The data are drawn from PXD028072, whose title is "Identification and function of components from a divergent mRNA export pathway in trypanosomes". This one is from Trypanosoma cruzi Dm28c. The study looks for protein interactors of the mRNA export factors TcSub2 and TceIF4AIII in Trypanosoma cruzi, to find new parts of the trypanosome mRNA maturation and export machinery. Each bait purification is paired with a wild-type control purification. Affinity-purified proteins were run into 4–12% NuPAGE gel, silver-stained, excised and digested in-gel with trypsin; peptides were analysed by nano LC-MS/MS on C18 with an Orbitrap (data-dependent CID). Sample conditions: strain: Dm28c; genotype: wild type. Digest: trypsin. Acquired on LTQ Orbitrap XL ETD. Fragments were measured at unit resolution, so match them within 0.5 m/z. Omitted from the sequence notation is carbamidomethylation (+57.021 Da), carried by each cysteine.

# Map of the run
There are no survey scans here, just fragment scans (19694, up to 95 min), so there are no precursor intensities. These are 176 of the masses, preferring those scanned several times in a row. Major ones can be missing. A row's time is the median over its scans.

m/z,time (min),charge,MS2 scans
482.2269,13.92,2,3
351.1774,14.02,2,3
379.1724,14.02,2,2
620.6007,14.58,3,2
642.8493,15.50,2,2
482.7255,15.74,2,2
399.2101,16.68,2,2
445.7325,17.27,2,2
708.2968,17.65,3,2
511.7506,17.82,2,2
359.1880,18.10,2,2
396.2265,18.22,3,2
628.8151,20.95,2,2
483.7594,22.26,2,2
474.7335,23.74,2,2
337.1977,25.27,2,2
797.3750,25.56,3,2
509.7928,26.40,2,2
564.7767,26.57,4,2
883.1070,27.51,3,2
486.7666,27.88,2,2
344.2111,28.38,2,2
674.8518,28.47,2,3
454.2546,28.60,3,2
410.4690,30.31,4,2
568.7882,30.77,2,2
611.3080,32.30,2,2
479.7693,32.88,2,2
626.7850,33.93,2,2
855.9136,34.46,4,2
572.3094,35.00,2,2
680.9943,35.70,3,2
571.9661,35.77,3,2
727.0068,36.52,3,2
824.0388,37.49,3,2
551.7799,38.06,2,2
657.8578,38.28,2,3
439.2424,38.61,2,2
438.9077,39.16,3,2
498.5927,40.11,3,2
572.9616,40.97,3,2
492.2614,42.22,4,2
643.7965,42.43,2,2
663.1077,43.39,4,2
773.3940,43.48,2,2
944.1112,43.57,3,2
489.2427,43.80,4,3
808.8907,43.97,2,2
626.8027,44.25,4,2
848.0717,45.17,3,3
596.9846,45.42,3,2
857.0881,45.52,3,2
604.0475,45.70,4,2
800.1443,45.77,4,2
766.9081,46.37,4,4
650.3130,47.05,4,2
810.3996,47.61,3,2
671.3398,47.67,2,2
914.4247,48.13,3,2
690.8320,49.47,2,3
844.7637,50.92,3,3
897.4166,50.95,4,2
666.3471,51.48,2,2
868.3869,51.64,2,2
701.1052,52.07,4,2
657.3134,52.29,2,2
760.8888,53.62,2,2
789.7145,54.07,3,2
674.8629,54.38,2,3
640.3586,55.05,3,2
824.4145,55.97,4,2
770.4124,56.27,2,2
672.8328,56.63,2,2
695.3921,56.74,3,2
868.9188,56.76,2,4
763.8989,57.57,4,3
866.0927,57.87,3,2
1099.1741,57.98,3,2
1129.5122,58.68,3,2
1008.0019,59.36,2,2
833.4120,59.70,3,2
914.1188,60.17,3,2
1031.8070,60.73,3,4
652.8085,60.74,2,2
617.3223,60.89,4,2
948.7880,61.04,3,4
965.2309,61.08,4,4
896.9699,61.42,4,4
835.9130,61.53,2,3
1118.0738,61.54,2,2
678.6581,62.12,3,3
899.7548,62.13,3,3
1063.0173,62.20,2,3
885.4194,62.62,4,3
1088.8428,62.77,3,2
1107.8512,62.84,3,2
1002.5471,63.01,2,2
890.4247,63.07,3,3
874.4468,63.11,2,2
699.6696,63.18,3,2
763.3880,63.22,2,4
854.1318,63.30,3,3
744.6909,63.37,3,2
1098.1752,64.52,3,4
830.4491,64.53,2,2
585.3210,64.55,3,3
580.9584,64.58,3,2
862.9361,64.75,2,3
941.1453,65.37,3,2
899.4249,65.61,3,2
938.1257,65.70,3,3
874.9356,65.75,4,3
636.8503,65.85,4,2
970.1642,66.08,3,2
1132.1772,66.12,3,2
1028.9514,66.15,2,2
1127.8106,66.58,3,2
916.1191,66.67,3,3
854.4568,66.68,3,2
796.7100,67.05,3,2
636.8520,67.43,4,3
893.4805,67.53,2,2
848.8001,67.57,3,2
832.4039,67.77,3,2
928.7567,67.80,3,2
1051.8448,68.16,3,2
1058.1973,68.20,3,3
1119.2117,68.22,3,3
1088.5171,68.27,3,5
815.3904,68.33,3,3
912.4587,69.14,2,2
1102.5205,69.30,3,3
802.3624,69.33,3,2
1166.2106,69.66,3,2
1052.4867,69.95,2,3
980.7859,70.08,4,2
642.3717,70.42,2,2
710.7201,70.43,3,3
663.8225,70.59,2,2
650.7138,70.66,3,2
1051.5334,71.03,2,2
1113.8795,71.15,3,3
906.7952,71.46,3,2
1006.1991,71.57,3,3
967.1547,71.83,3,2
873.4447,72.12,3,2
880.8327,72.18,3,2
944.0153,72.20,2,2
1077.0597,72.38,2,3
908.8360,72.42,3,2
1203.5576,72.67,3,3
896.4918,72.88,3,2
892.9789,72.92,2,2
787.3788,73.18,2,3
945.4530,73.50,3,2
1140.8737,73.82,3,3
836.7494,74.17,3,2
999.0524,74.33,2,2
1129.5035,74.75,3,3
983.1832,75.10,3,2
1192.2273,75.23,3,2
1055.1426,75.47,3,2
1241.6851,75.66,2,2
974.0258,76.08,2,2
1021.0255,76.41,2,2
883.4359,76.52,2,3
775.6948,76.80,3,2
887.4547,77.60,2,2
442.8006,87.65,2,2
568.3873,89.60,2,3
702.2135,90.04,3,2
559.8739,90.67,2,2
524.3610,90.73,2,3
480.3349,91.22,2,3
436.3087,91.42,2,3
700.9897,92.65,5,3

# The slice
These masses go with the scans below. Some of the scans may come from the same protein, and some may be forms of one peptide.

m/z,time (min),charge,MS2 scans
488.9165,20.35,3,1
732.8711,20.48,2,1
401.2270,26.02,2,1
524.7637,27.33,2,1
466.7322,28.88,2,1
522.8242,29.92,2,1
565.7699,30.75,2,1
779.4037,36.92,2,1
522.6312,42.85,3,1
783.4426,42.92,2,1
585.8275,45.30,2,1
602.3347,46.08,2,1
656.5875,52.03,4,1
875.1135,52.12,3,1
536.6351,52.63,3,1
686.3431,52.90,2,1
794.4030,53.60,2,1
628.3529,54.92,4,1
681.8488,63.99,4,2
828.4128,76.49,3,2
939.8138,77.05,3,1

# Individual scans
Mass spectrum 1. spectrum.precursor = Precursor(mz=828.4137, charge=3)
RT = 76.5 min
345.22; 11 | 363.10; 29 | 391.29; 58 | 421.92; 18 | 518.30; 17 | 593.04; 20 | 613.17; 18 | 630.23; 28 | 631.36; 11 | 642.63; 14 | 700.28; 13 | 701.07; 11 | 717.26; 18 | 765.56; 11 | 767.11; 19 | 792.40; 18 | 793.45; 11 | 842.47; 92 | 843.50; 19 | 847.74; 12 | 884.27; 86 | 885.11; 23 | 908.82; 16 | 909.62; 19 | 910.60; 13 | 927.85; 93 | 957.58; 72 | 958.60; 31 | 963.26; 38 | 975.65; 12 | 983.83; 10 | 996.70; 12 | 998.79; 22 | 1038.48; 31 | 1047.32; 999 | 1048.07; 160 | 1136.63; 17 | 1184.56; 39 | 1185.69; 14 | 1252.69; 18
Fragment matches:
mz,ion
842.47,y(7)
957.58,y(8) +D
1184.56,y(11) +GGL
593.04,y(11)++
884.27,y(16)++
927.85,y(17)++ +S
963.26,y(18)++ +A
998.79,y(19)++ +A
1047.32,y(20)++ +P
391.29,b(3) +[+42.0106]-SNF
630.23,b(6) +PAA
363.10,a(3)
843.50,y(7) 13C
958.60,y(8) 13C
1185.69,y(11) 13C
Matches:
- [+42.0106]-SNFPAASPSIWVGGLDPNLNEQK	almost certain, 99%

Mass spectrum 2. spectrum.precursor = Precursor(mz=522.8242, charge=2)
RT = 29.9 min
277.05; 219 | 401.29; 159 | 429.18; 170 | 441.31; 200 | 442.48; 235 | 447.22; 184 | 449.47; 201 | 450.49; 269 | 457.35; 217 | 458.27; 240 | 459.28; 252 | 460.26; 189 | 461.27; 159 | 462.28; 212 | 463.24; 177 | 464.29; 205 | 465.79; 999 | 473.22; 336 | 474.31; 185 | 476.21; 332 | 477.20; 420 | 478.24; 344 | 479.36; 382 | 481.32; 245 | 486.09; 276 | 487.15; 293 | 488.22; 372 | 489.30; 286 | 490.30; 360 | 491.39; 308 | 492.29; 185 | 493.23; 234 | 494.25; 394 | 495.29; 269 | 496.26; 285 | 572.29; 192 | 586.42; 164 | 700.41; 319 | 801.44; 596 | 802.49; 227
Fragment matches:
mz,ion
473.22,y(4)
586.42,y(5) +I
700.41,y(6) +N
801.44,y(7) +T
401.29,y(7)++
479.36,y(9)++ +GV
459.28,b(5)
572.29,b(6) +I
802.49,y(7) 13C
Matches:
- SGVTNIVVKK	almost certain, 99%

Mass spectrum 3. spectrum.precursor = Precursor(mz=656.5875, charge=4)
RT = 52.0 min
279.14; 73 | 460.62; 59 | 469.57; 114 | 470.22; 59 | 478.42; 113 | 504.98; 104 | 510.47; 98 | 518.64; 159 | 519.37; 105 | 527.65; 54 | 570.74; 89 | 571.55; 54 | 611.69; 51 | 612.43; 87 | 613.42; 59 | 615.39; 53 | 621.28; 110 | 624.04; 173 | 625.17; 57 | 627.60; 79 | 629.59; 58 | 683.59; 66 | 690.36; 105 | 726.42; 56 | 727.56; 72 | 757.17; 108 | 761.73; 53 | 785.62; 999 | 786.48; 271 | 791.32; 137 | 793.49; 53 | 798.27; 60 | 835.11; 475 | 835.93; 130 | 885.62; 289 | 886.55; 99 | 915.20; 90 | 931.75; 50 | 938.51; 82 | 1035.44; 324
Fragment matches:
mz,ion
727.56,y(7)
798.27,y(8) +A
683.59,y(13)++
757.17,y(14)++ +F
504.98,y(14)+++
785.62,y(15)++ +G
835.11,y(16)++ +V
885.62,y(17)++ +T
612.43,b(6)
726.42,b(7) +N
478.42,b(9)++ +QT
938.51,b(9)-NH3
621.28,b(12)-NH3++ or b(12)-H2O++
Matches:
- VRDLGANQTVGFAYVAYATHEAAAK	highly likely, 90%

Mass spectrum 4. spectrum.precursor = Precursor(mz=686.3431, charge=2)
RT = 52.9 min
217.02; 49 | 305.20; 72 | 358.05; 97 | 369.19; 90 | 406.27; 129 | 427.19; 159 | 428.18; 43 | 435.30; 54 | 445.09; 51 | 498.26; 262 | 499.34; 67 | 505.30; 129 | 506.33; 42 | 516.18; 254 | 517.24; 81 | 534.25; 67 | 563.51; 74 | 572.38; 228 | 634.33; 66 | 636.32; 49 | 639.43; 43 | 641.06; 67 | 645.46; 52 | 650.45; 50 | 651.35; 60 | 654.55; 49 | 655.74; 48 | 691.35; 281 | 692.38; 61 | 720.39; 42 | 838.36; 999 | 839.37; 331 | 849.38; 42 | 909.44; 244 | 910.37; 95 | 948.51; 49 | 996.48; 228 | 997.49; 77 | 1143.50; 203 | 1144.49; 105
Fragment matches:
mz,ion
305.20,y(3) +SAK
406.27,y(4) +T
505.30,y(5) +V
634.33,y(6) +E
691.35,y(7) +G
838.36,y(8) +F
909.44,y(9) +A
996.48,y(10) +S
1143.50,y(11) +F
572.38,y(11)++
534.25,b(5)
358.05,b(3)-H2O
445.09,b(4)-H2O
516.18,b(5)-H2O
720.39,b(7)-H2O
849.38,b(8)-H2O
948.51,b(9)-H2O
435.30,a(4)
517.24,b(5)-H2O 13C
692.38,y(7) 13C
839.37,y(8) 13C
910.37,y(9) 13C
997.49,y(10) 13C
1144.49,y(11) 13C
Matches:
- EVFSAFGEVTSAK	almost certain, 99%

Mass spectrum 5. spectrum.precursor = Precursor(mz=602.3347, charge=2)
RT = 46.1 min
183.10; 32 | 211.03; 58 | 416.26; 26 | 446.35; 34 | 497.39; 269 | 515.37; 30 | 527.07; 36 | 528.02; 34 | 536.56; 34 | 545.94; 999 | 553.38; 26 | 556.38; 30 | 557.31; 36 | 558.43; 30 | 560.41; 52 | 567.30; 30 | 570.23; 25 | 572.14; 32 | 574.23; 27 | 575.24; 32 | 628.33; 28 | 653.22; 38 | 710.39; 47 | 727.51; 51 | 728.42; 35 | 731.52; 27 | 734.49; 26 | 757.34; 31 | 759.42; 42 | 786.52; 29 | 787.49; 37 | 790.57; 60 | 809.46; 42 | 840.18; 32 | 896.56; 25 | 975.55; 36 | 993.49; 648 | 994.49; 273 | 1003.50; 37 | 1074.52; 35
Fragment matches:
mz,ion
809.46,y(7)
896.56,y(8) +S
993.49,y(9) +P
497.39,y(9)++
545.94,y(10)++ +P
211.03,b(2) +LP
975.55,y(9)-H2O
183.10,a(2)
994.49,y(9) 13C
Matches:
- LPPSVDTYALK	almost certain, 99%

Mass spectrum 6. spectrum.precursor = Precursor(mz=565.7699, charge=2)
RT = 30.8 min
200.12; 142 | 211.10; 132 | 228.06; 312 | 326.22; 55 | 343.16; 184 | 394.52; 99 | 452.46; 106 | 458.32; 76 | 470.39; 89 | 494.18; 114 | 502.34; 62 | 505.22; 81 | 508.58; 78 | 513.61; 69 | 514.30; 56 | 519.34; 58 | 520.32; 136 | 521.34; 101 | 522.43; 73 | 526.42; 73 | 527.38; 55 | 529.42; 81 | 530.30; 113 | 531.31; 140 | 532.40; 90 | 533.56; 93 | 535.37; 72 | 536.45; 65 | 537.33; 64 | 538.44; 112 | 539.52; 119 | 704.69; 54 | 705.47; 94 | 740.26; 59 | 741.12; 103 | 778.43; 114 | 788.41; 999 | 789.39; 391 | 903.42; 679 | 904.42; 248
Fragment matches:
mz,ion
505.22,y(4)
788.41,y(7) +PSV
903.42,y(8) +D
452.46,y(8)++
228.06,b(2) +NL
343.16,b(3) +D
740.26,b(7)
211.10,b(2)-NH3
326.22,b(3)-NH3
200.12,a(2)
789.39,y(7) 13C
904.42,y(8) 13C
Matches:
- NLDPSVNDEK	almost certain, 99%

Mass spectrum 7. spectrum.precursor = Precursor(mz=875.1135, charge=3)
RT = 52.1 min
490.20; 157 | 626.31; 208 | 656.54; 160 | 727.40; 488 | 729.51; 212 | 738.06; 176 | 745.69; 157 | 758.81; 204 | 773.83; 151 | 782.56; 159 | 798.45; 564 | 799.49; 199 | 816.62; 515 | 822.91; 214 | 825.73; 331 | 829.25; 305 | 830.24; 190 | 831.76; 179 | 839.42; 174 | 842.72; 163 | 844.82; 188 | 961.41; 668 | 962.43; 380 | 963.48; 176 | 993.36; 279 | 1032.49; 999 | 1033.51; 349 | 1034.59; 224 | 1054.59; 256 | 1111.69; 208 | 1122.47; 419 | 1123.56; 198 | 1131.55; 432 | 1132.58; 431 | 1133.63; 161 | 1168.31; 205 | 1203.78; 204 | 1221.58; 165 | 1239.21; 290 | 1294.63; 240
Fragment matches:
mz,ion
626.31,y(6)
727.40,y(7) +T
798.45,y(8) +A
961.41,y(9) +Y
1032.49,y(10) +A
1131.55,y(11) +V
1294.63,y(12) +Y
1054.59,b(10)
1111.69,b(11) +G
1168.31,b(22)++
1203.78,b(23)++ +A
1239.21,b(24)++ +A
656.54,b(13)-H2O++
738.06,b(14)-H2O++
822.91,b(16)-H2O++
799.49,y(8) 13C
962.43,y(9) 13C
1033.51,y(10) 13C
Matches:
- VRDLGANQTVGFAYVAYATHEAAAK	almost certain, 99%

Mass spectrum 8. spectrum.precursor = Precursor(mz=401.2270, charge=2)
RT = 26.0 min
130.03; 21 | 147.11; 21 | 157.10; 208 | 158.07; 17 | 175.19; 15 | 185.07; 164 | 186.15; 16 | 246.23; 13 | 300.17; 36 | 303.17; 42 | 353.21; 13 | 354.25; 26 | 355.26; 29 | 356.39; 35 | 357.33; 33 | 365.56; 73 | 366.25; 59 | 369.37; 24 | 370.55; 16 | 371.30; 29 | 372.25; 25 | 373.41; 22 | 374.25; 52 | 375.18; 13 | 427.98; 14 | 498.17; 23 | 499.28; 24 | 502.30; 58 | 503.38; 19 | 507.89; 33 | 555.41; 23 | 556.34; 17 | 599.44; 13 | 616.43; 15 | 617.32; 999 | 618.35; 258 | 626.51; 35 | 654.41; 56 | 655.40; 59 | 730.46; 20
Fragment matches:
mz,ion
147.11,y(1) +K
246.23,y(2) +V
303.17,y(3) +G
374.25,y(4) +A
502.30,y(5) +Q
617.32,y(6) +D
730.46,y(7) +L
185.07,b(2) +AL
300.17,b(3) +D
499.28,b(5) +QA
655.40,b(7) +GV
130.03,y(1)-NH3
157.10,a(2)
375.18,y(4) 13C
503.38,y(5) 13C
618.35,y(6) 13C
Matches:
- ALDQAGVK	almost certain, 99%

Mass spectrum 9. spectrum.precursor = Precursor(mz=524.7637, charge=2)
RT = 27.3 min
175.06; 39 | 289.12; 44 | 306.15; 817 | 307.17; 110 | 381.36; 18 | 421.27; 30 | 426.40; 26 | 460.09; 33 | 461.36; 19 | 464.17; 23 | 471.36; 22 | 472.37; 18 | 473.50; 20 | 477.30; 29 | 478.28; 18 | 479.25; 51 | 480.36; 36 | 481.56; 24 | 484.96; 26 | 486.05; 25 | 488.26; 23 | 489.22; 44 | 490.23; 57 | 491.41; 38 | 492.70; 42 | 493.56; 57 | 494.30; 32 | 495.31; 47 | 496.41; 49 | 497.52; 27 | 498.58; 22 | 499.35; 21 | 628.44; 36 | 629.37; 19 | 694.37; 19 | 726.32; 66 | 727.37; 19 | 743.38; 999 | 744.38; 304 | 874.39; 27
Fragment matches:
mz,ion
175.06,y(1) +R
306.15,y(2) +M
421.27,y(3) +D
628.44,b(5)
743.38,b(6) +D
289.12,y(2)-NH3
726.32,b(6)-NH3
471.36,a(4)
629.37,b(5) 13C
727.37,b(6)-NH3 13C
744.38,b(6) 13C
Matches:
- RQTLEDMR	more likely than not, 65%

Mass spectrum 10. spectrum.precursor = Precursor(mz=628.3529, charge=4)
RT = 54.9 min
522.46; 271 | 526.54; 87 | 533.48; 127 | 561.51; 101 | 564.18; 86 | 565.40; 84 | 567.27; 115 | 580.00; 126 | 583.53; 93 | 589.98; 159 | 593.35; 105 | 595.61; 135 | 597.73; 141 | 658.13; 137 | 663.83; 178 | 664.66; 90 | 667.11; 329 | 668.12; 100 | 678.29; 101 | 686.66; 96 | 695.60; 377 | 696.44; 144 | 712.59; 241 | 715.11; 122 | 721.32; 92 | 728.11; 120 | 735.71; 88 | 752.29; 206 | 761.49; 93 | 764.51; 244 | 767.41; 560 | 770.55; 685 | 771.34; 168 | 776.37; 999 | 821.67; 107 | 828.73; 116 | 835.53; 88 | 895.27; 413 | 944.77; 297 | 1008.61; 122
Fragment matches:
mz,ion
522.46,y(4)
667.11,y(11)++
695.60,y(12)++ +G
752.29,y(13)++ +L
776.37,y(21)+++
1008.61,b(10)
561.51,b(11)++ +L
589.98,b(12)++ +G
821.67,b(16)++
895.27,b(17)++ +F
944.77,b(18)++ +V
Matches:
- AIQELHGSTALGPRPLFVTYALR	highly likely, 90%

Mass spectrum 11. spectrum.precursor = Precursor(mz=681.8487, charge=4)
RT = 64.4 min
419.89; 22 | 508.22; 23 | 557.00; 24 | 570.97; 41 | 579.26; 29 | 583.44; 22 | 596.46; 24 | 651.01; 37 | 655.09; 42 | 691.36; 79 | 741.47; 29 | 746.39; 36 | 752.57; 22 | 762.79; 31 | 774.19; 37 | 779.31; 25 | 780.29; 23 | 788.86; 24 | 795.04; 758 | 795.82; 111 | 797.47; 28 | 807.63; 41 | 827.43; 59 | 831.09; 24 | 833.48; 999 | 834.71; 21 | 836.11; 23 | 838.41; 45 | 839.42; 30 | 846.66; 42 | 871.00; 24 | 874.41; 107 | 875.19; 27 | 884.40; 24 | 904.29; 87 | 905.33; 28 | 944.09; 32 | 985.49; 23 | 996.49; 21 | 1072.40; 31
Fragment matches:
mz,ion
691.36,y(7)
996.49,y(10) +SAF
795.04,y(22)+++
833.48,y(23)+++ +D
944.09,b(17)++
Matches:
- NLDPSVNDEKLKEVFSAFGEVTSAK	almost certain, 99%

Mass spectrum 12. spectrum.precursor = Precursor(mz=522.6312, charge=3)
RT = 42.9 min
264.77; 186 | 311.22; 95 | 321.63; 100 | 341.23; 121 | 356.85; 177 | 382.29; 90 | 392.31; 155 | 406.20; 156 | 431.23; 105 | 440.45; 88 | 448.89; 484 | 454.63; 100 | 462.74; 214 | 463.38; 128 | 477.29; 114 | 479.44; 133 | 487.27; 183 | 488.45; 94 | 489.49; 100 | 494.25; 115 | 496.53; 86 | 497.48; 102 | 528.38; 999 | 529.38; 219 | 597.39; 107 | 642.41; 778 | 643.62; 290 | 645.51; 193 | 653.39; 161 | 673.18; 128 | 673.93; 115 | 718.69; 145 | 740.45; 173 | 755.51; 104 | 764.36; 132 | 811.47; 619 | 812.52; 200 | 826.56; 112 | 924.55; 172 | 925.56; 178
Fragment matches:
mz,ion
431.23,y(5)
528.38,y(6) +P
642.41,y(7) +N
755.51,y(8) +I
826.56,y(9) +A
925.56,y(10) +V
645.51,y(13)++ +NHI
740.45,b(6)
811.47,b(7) +A
406.20,b(7)++
924.55,b(8) +I
462.74,b(8)++
264.77,b(4)++ or y(6)++
321.63,y(7)++ or b(5)++
529.38,y(6) 13C
812.52,b(7) 13C
Matches:
- LYNHIVAINPAAAAK	almost certain, 99%

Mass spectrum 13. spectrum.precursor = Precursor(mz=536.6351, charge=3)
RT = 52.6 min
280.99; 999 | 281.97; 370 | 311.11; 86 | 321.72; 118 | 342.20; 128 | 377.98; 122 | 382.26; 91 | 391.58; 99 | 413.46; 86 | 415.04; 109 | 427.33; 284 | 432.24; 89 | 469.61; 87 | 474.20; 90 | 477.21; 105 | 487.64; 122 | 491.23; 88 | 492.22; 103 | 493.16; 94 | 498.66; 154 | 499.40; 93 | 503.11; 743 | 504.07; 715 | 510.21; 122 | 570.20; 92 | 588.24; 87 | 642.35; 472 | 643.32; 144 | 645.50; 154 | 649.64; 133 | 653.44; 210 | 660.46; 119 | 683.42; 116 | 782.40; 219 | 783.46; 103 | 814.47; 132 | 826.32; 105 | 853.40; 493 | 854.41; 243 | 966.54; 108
Compared with scan 12, this peptide measures about 42.01 Da heavier. Recurring here: that scan's y(7), y(9) and y(13)++. Shifted by that mass, divided by the ion's charge: that scan's b(6) to 782.40, b(7) to 853.40, b(7)++ to 427.33, b(8) to 966.54.
Fragment matches:
mz,ion
642.35,y(7)
321.72,y(7)++
826.32,y(9) +AI
588.24,y(12)++ +HIV
645.50,y(13)++ +N
570.20,b(4)
683.42,b(5) +I
782.40,b(6) +V
853.40,b(7) +A
427.33,b(7)++
966.54,b(8) +I
660.46,b(12)++
342.20,y(4)-H2O or b(5)++
643.32,y(7) 13C
783.46,b(6) 13C
854.41,b(7) 13C
Matches:
- [+42.0106]-LYNHIVAINPAAAAK	more likely than not, 80%

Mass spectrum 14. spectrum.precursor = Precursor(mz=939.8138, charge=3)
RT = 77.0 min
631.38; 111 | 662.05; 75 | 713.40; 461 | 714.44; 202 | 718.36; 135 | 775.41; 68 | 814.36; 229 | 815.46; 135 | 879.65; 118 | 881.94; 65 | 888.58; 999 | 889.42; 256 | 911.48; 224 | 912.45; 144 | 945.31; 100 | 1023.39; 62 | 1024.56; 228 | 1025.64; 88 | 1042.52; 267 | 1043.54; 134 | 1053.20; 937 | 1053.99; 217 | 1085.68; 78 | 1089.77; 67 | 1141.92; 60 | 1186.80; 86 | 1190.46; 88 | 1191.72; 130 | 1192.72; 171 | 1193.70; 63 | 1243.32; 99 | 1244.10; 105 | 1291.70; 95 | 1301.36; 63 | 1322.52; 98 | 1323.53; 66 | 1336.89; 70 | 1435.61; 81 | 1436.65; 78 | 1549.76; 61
Fragment matches:
mz,ion
713.40,y(7)
814.36,y(8) +T
1042.52,y(10) +LD
631.38,b(6)
1322.52,b(12)
1435.61,b(13) +I
718.36,b(13)++
888.58,b(16)++ +LNL
945.31,b(17)++ +L
1053.20,b(19)++ +DT
1186.80,b(22)++ +PGL
1243.32,b(23)++ +L
911.48,y(9)-H2O
1024.56,y(10)-H2O
879.65,b(16)-H2O++
1291.70,b(24)-H2O++
714.44,y(7) 13C
815.46,y(8) 13C
1025.64,y(10)-H2O 13C
1043.54,y(10) 13C
1323.53,b(12) 13C
1436.65,b(13) 13C
Matches:
- VTGM[+15.9949]LLEM[+15.9949]DNGEILNLLDTPGLLDAK	highly likely, 90%

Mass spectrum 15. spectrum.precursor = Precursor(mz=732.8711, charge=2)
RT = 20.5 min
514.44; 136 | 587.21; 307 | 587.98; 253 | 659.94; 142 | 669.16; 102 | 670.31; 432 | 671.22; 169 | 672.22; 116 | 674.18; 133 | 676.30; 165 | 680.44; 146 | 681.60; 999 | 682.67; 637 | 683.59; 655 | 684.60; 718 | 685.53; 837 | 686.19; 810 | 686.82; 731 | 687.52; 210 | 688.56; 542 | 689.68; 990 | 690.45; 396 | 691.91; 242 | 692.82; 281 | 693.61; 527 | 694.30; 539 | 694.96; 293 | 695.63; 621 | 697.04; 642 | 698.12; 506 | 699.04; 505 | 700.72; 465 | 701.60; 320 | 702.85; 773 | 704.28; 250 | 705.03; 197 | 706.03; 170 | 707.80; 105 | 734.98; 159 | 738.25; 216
Fragment matches: none
Matches:
- YQPHHREEQLK	about even, 60%

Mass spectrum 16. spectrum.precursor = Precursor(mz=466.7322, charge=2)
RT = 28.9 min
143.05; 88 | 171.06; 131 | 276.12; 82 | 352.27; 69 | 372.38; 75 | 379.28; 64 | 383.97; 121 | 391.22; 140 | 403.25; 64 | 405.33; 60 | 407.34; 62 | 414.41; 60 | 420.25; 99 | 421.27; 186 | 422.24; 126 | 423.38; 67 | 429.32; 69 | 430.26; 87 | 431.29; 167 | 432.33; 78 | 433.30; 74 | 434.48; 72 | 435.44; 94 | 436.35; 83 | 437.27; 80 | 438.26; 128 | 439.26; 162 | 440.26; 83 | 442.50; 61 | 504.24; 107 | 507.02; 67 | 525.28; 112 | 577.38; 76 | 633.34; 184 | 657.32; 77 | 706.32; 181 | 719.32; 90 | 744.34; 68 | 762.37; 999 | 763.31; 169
Fragment matches:
mz,ion
276.12,y(2) +EK
391.22,y(3) +D
504.24,y(4) +L
633.34,y(5) +E
762.37,y(6) +E
431.29,y(7)++ +V
171.06,b(2) +AV
429.32,b(4) +EE
657.32,b(6) +LD
744.34,y(6)-H2O
143.05,a(2)
763.31,y(6) 13C
Matches:
- AVEELDEK	almost certain, 99%

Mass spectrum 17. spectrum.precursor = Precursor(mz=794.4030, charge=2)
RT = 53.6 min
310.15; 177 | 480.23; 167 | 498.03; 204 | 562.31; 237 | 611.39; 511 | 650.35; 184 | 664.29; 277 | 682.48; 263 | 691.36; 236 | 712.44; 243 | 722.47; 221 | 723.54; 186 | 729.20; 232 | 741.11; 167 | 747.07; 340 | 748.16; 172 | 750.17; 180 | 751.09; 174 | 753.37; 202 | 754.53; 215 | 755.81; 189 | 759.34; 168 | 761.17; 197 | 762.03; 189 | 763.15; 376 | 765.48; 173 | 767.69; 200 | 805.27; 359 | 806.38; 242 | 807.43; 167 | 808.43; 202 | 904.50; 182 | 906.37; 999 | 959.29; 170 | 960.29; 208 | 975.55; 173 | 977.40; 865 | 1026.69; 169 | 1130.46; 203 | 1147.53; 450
Fragment matches:
mz,ion
562.31,y(5)
691.36,y(6) +E
805.27,y(7) +N
906.37,y(8) +T
977.40,y(9) +A
1147.53,y(11) +GL
611.39,b(6)
682.48,b(7) +A
1026.69,b(10) +TNE
1130.46,y(11)-NH3
310.15,b(3)-H2O
480.23,b(5)-H2O
664.29,b(7)-H2O
765.48,b(8)-H2O
806.38,y(7) 13C
Matches:
- [+42.0106]-LTAIGLATNENGESR	more likely than not, 80%

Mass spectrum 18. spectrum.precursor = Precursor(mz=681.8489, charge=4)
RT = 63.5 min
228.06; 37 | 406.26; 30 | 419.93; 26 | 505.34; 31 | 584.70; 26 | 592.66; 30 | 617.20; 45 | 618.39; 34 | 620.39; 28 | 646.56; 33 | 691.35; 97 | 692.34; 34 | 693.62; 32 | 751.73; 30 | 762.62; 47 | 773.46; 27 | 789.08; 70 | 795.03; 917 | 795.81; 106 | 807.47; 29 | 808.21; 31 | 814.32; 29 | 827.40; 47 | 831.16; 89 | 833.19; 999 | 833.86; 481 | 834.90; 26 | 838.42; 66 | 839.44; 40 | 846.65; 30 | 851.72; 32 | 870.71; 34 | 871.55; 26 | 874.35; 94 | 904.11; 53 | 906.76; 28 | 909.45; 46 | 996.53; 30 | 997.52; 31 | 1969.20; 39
The same precursor as scan 11. Shared peaks include scan 11's y(7), y(10), y(22)+++ and y(23)+++.
Fragment matches:
mz,ion
406.26,y(4)
505.34,y(5) +V
691.35,y(7) +GE
838.42,y(8) +F
419.93,y(8)++
909.45,y(9) +A
996.53,y(10) +S
762.62,y(21)+++
795.03,y(22)+++ +P
833.19,y(23)+++ +D
228.06,b(2) +NL
692.34,y(7) 13C
839.44,y(8) 13C
Matches:
- NLDPSVNDEKLKEVFSAFGEVTSAK	highly likely, 90%

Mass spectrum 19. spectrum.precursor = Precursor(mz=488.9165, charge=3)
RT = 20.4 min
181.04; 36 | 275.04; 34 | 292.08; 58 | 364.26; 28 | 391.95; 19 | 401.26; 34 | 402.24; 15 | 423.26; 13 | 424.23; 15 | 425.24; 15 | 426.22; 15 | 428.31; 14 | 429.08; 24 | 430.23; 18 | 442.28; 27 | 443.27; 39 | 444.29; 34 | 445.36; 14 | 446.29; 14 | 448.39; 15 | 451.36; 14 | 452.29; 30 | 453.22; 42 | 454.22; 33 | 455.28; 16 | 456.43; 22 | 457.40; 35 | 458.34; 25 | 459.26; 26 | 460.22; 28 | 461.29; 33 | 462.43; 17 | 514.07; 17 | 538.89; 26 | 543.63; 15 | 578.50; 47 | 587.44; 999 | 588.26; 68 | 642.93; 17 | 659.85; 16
Fragment matches:
mz,ion
538.89,y(8)++
587.44,y(9)++ +P
292.08,b(2) +YQ
Matches:
- YQPHHREEQLK	highly likely, 90%

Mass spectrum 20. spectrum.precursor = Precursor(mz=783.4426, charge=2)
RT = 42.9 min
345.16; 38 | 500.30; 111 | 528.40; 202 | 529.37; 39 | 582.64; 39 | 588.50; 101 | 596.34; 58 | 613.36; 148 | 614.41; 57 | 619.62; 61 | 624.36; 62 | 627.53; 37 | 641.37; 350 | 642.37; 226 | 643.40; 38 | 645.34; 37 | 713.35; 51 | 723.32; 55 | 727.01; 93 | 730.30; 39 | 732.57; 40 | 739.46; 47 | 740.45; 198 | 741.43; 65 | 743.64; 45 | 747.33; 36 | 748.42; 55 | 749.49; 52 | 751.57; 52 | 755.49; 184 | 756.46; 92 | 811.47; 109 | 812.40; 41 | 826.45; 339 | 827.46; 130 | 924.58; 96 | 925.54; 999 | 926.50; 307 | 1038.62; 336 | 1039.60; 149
The same neutral mass as scan 12, in a different charge state and at about the same time. Recurring here: that scan's b(6), b(7), b(8), y(7), y(8), y(9), y(10) and y(13)++.
Fragment matches:
mz,ion
642.37,y(7)
755.49,y(8) +I
826.45,y(9) +A
925.54,y(10) +V
1038.62,y(11) +I
588.50,y(12)++ +H
645.34,y(13)++ +N
727.01,y(14)++ +Y
641.37,b(5)
740.45,b(6) +V
811.47,b(7) +A
924.58,b(8) +I
723.32,b(6)-NH3
500.30,a(4)
613.36,a(5)
528.40,y(6) or b(4)
643.40,y(7) 13C
741.43,b(6) 13C
756.46,y(8) 13C
812.40,b(7) 13C
827.46,y(9) 13C
926.50,y(10) 13C
1039.60,y(11) 13C
Matches:
- LYNHIVAINPAAAAK	almost certain, 99%

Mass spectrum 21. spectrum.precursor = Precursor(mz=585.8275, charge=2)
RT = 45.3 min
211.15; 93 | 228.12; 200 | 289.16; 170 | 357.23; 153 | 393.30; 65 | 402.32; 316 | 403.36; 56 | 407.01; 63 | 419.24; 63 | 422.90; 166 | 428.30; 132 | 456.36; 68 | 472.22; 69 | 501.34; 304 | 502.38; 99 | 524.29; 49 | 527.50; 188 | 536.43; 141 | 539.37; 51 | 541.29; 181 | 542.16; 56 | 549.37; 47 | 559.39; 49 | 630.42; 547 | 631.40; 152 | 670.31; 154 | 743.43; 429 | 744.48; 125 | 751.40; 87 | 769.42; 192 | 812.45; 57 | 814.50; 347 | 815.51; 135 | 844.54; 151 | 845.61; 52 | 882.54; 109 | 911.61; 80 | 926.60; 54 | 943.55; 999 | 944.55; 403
Fragment matches:
mz,ion
289.16,y(2) +NR
402.32,y(3) +L
501.34,y(4) +V
630.42,y(5) +E
743.43,y(6) +L
814.50,y(7) +A
943.55,y(8) +E
472.22,y(8)++
536.43,y(9)++ +Q
228.12,b(2) +VQ
357.23,b(3) +E
428.30,b(4) +A
541.29,b(5) +L
670.31,b(6) +E
769.42,b(7) +V
882.54,b(8) +L
926.60,y(8)-NH3
527.50,y(9)-H2O++
211.15,b(2)-NH3
524.29,b(5)-NH3
751.40,b(7)-H2O
403.36,y(3) 13C
502.38,y(4) 13C
542.16,b(5) 13C
631.40,y(5) 13C
744.48,y(6) 13C
815.51,y(7) 13C
944.55,y(8) 13C
Matches:
- VQEALEVLNR	almost certain, 99%

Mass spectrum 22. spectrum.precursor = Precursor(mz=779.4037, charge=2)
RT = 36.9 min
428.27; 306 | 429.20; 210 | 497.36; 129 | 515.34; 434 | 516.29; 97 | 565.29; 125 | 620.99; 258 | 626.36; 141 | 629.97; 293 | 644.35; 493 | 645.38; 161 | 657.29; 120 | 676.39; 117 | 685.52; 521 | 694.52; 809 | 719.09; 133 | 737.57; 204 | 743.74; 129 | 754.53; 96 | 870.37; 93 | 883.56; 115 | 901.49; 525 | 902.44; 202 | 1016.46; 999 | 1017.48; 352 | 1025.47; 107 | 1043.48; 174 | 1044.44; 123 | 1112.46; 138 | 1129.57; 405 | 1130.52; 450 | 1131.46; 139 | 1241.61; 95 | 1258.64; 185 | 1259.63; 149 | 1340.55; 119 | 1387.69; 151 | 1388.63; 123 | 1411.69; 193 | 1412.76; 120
Relative to scan 16, this peptide measures about 625.34 Da heavier. The peaks in common include scan 16's b(4) and b(6). Moved by the same mass: that scan's y(2) to 901.49 (y(8) here), y(3) to 1016.46 (y(9) here), y(4) to 1129.57 (y(10) here), y(5) to 1258.64 (y(11) here), y(6) to 1387.69 (y(12) here).
Fragment matches:
mz,ion
428.27,y(4)
515.34,y(5) +S
644.35,y(6) +E
901.49,y(8) +EK
1016.46,y(9) +D
1129.57,y(10) +L
565.29,y(10)++
1258.64,y(11) +E
629.97,y(11)++
1387.69,y(12) +E
694.52,y(12)++
429.20,b(4)
657.29,b(6) +LD
1043.48,b(9) +EKE
1130.52,b(10) +S
1340.55,b(12) +PL
1411.69,b(13) +A
497.36,y(5)-H2O
626.36,y(6)-H2O
754.53,y(7)-H2O
883.56,y(8)-H2O
1241.61,y(11)-NH3
620.99,y(11)-H2O++
685.52,y(12)-H2O++
1025.47,b(9)-H2O
1112.46,b(10)-H2O
516.29,y(5) 13C
645.38,y(6) 13C
902.44,y(8) 13C
1017.48,y(9) 13C
1044.44,b(9) 13C
1131.46,b(10) 13C
1259.63,y(11) 13C
1388.63,y(12) 13C
1412.76,b(13) 13C
Matches:
- AVEELDEKESPLAK	almost certain, 99%

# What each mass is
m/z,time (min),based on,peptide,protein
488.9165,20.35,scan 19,YQPHHREEQLK,Polyadenylate-binding protein (V5DUJ1)
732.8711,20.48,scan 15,YQPHHREEQLK (uncertain),"Polyadenylate-binding protein (V5DUJ1), if the peptide is right"
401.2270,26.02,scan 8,ALDQAGVK,Polyadenylate-binding protein (V5DUJ1)
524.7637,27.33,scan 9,RQTLEDMR (uncertain),"Polyadenylate-binding protein (V5DUJ1), if the peptide is right"
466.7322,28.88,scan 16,AVEELDEK,Polyadenylate-binding protein (V5DUJ1)
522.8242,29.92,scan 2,SGVTNIVVKK,Polyadenylate-binding protein (V5DUJ1)
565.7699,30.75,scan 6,NLDPSVNDEK,Polyadenylate-binding protein (V5DUJ1)
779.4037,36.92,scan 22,AVEELDEKESPLAK,Polyadenylate-binding protein (V5DUJ1)
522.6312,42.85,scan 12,LYNHIVAINPAAAAK,Polyadenylate-binding protein (V5DUJ1)
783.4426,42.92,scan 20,LYNHIVAINPAAAAK,Polyadenylate-binding protein (V5DUJ1)
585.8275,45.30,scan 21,VQEALEVLNR,Polyadenylate-binding protein (V5DUJ1)
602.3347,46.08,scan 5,LPPSVDTYALK,Polyadenylate-binding protein (V5DUJ1)
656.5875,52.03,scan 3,VRDLGANQTVGFAYVAYATHEAAAK,Polyadenylate-binding protein (V5DUJ1)
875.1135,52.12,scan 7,VRDLGANQTVGFAYVAYATHEAAAK,Polyadenylate-binding protein (V5DUJ1)
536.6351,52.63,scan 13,[+42.0106]-LYNHIVAINPAAAAK (uncertain),"Polyadenylate-binding protein (V5DUJ1), if the peptide is right"
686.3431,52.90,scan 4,EVFSAFGEVTSAK,Polyadenylate-binding protein (V5DUJ1)
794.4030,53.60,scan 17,[+42.0106]-LTAIGLATNENGESR (uncertain),"Polyadenylate-binding protein (V5DUJ1), if the peptide is right"
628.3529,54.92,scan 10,AIQELHGSTALGPRPLFVTYALR,Polyadenylate-binding protein (V5DUJ1)
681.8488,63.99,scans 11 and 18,NLDPSVNDEKLKEVFSAFGEVTSAK,Polyadenylate-binding protein (V5DUJ1)
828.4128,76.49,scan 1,[+42.0106]-SNFPAASPSIWVGGLDPNLNEQK,Polyadenylate-binding protein (V5DUJ1)
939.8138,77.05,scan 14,VTGM[+15.9949]LLEM[+15.9949]DNGEILNLLDTPGLLDAK,Polyadenylate-binding protein (V5DUJ1)

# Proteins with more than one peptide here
- Scans 1, 2, 3, 4, 5, 6, 7, 8, 10, 11, 12, 14, 16, 18, 19, 20, 21 and 22: 15 peptides of Polyadenylate-binding protein (TCDM_00069, V5DUJ1). These scans cover residues 2-24, 66-73, 93-113, 171-181, 190-253, 345-367 and 496-546 of its 550 residues. Scans 9, 13, 15 and 17 may belong here too.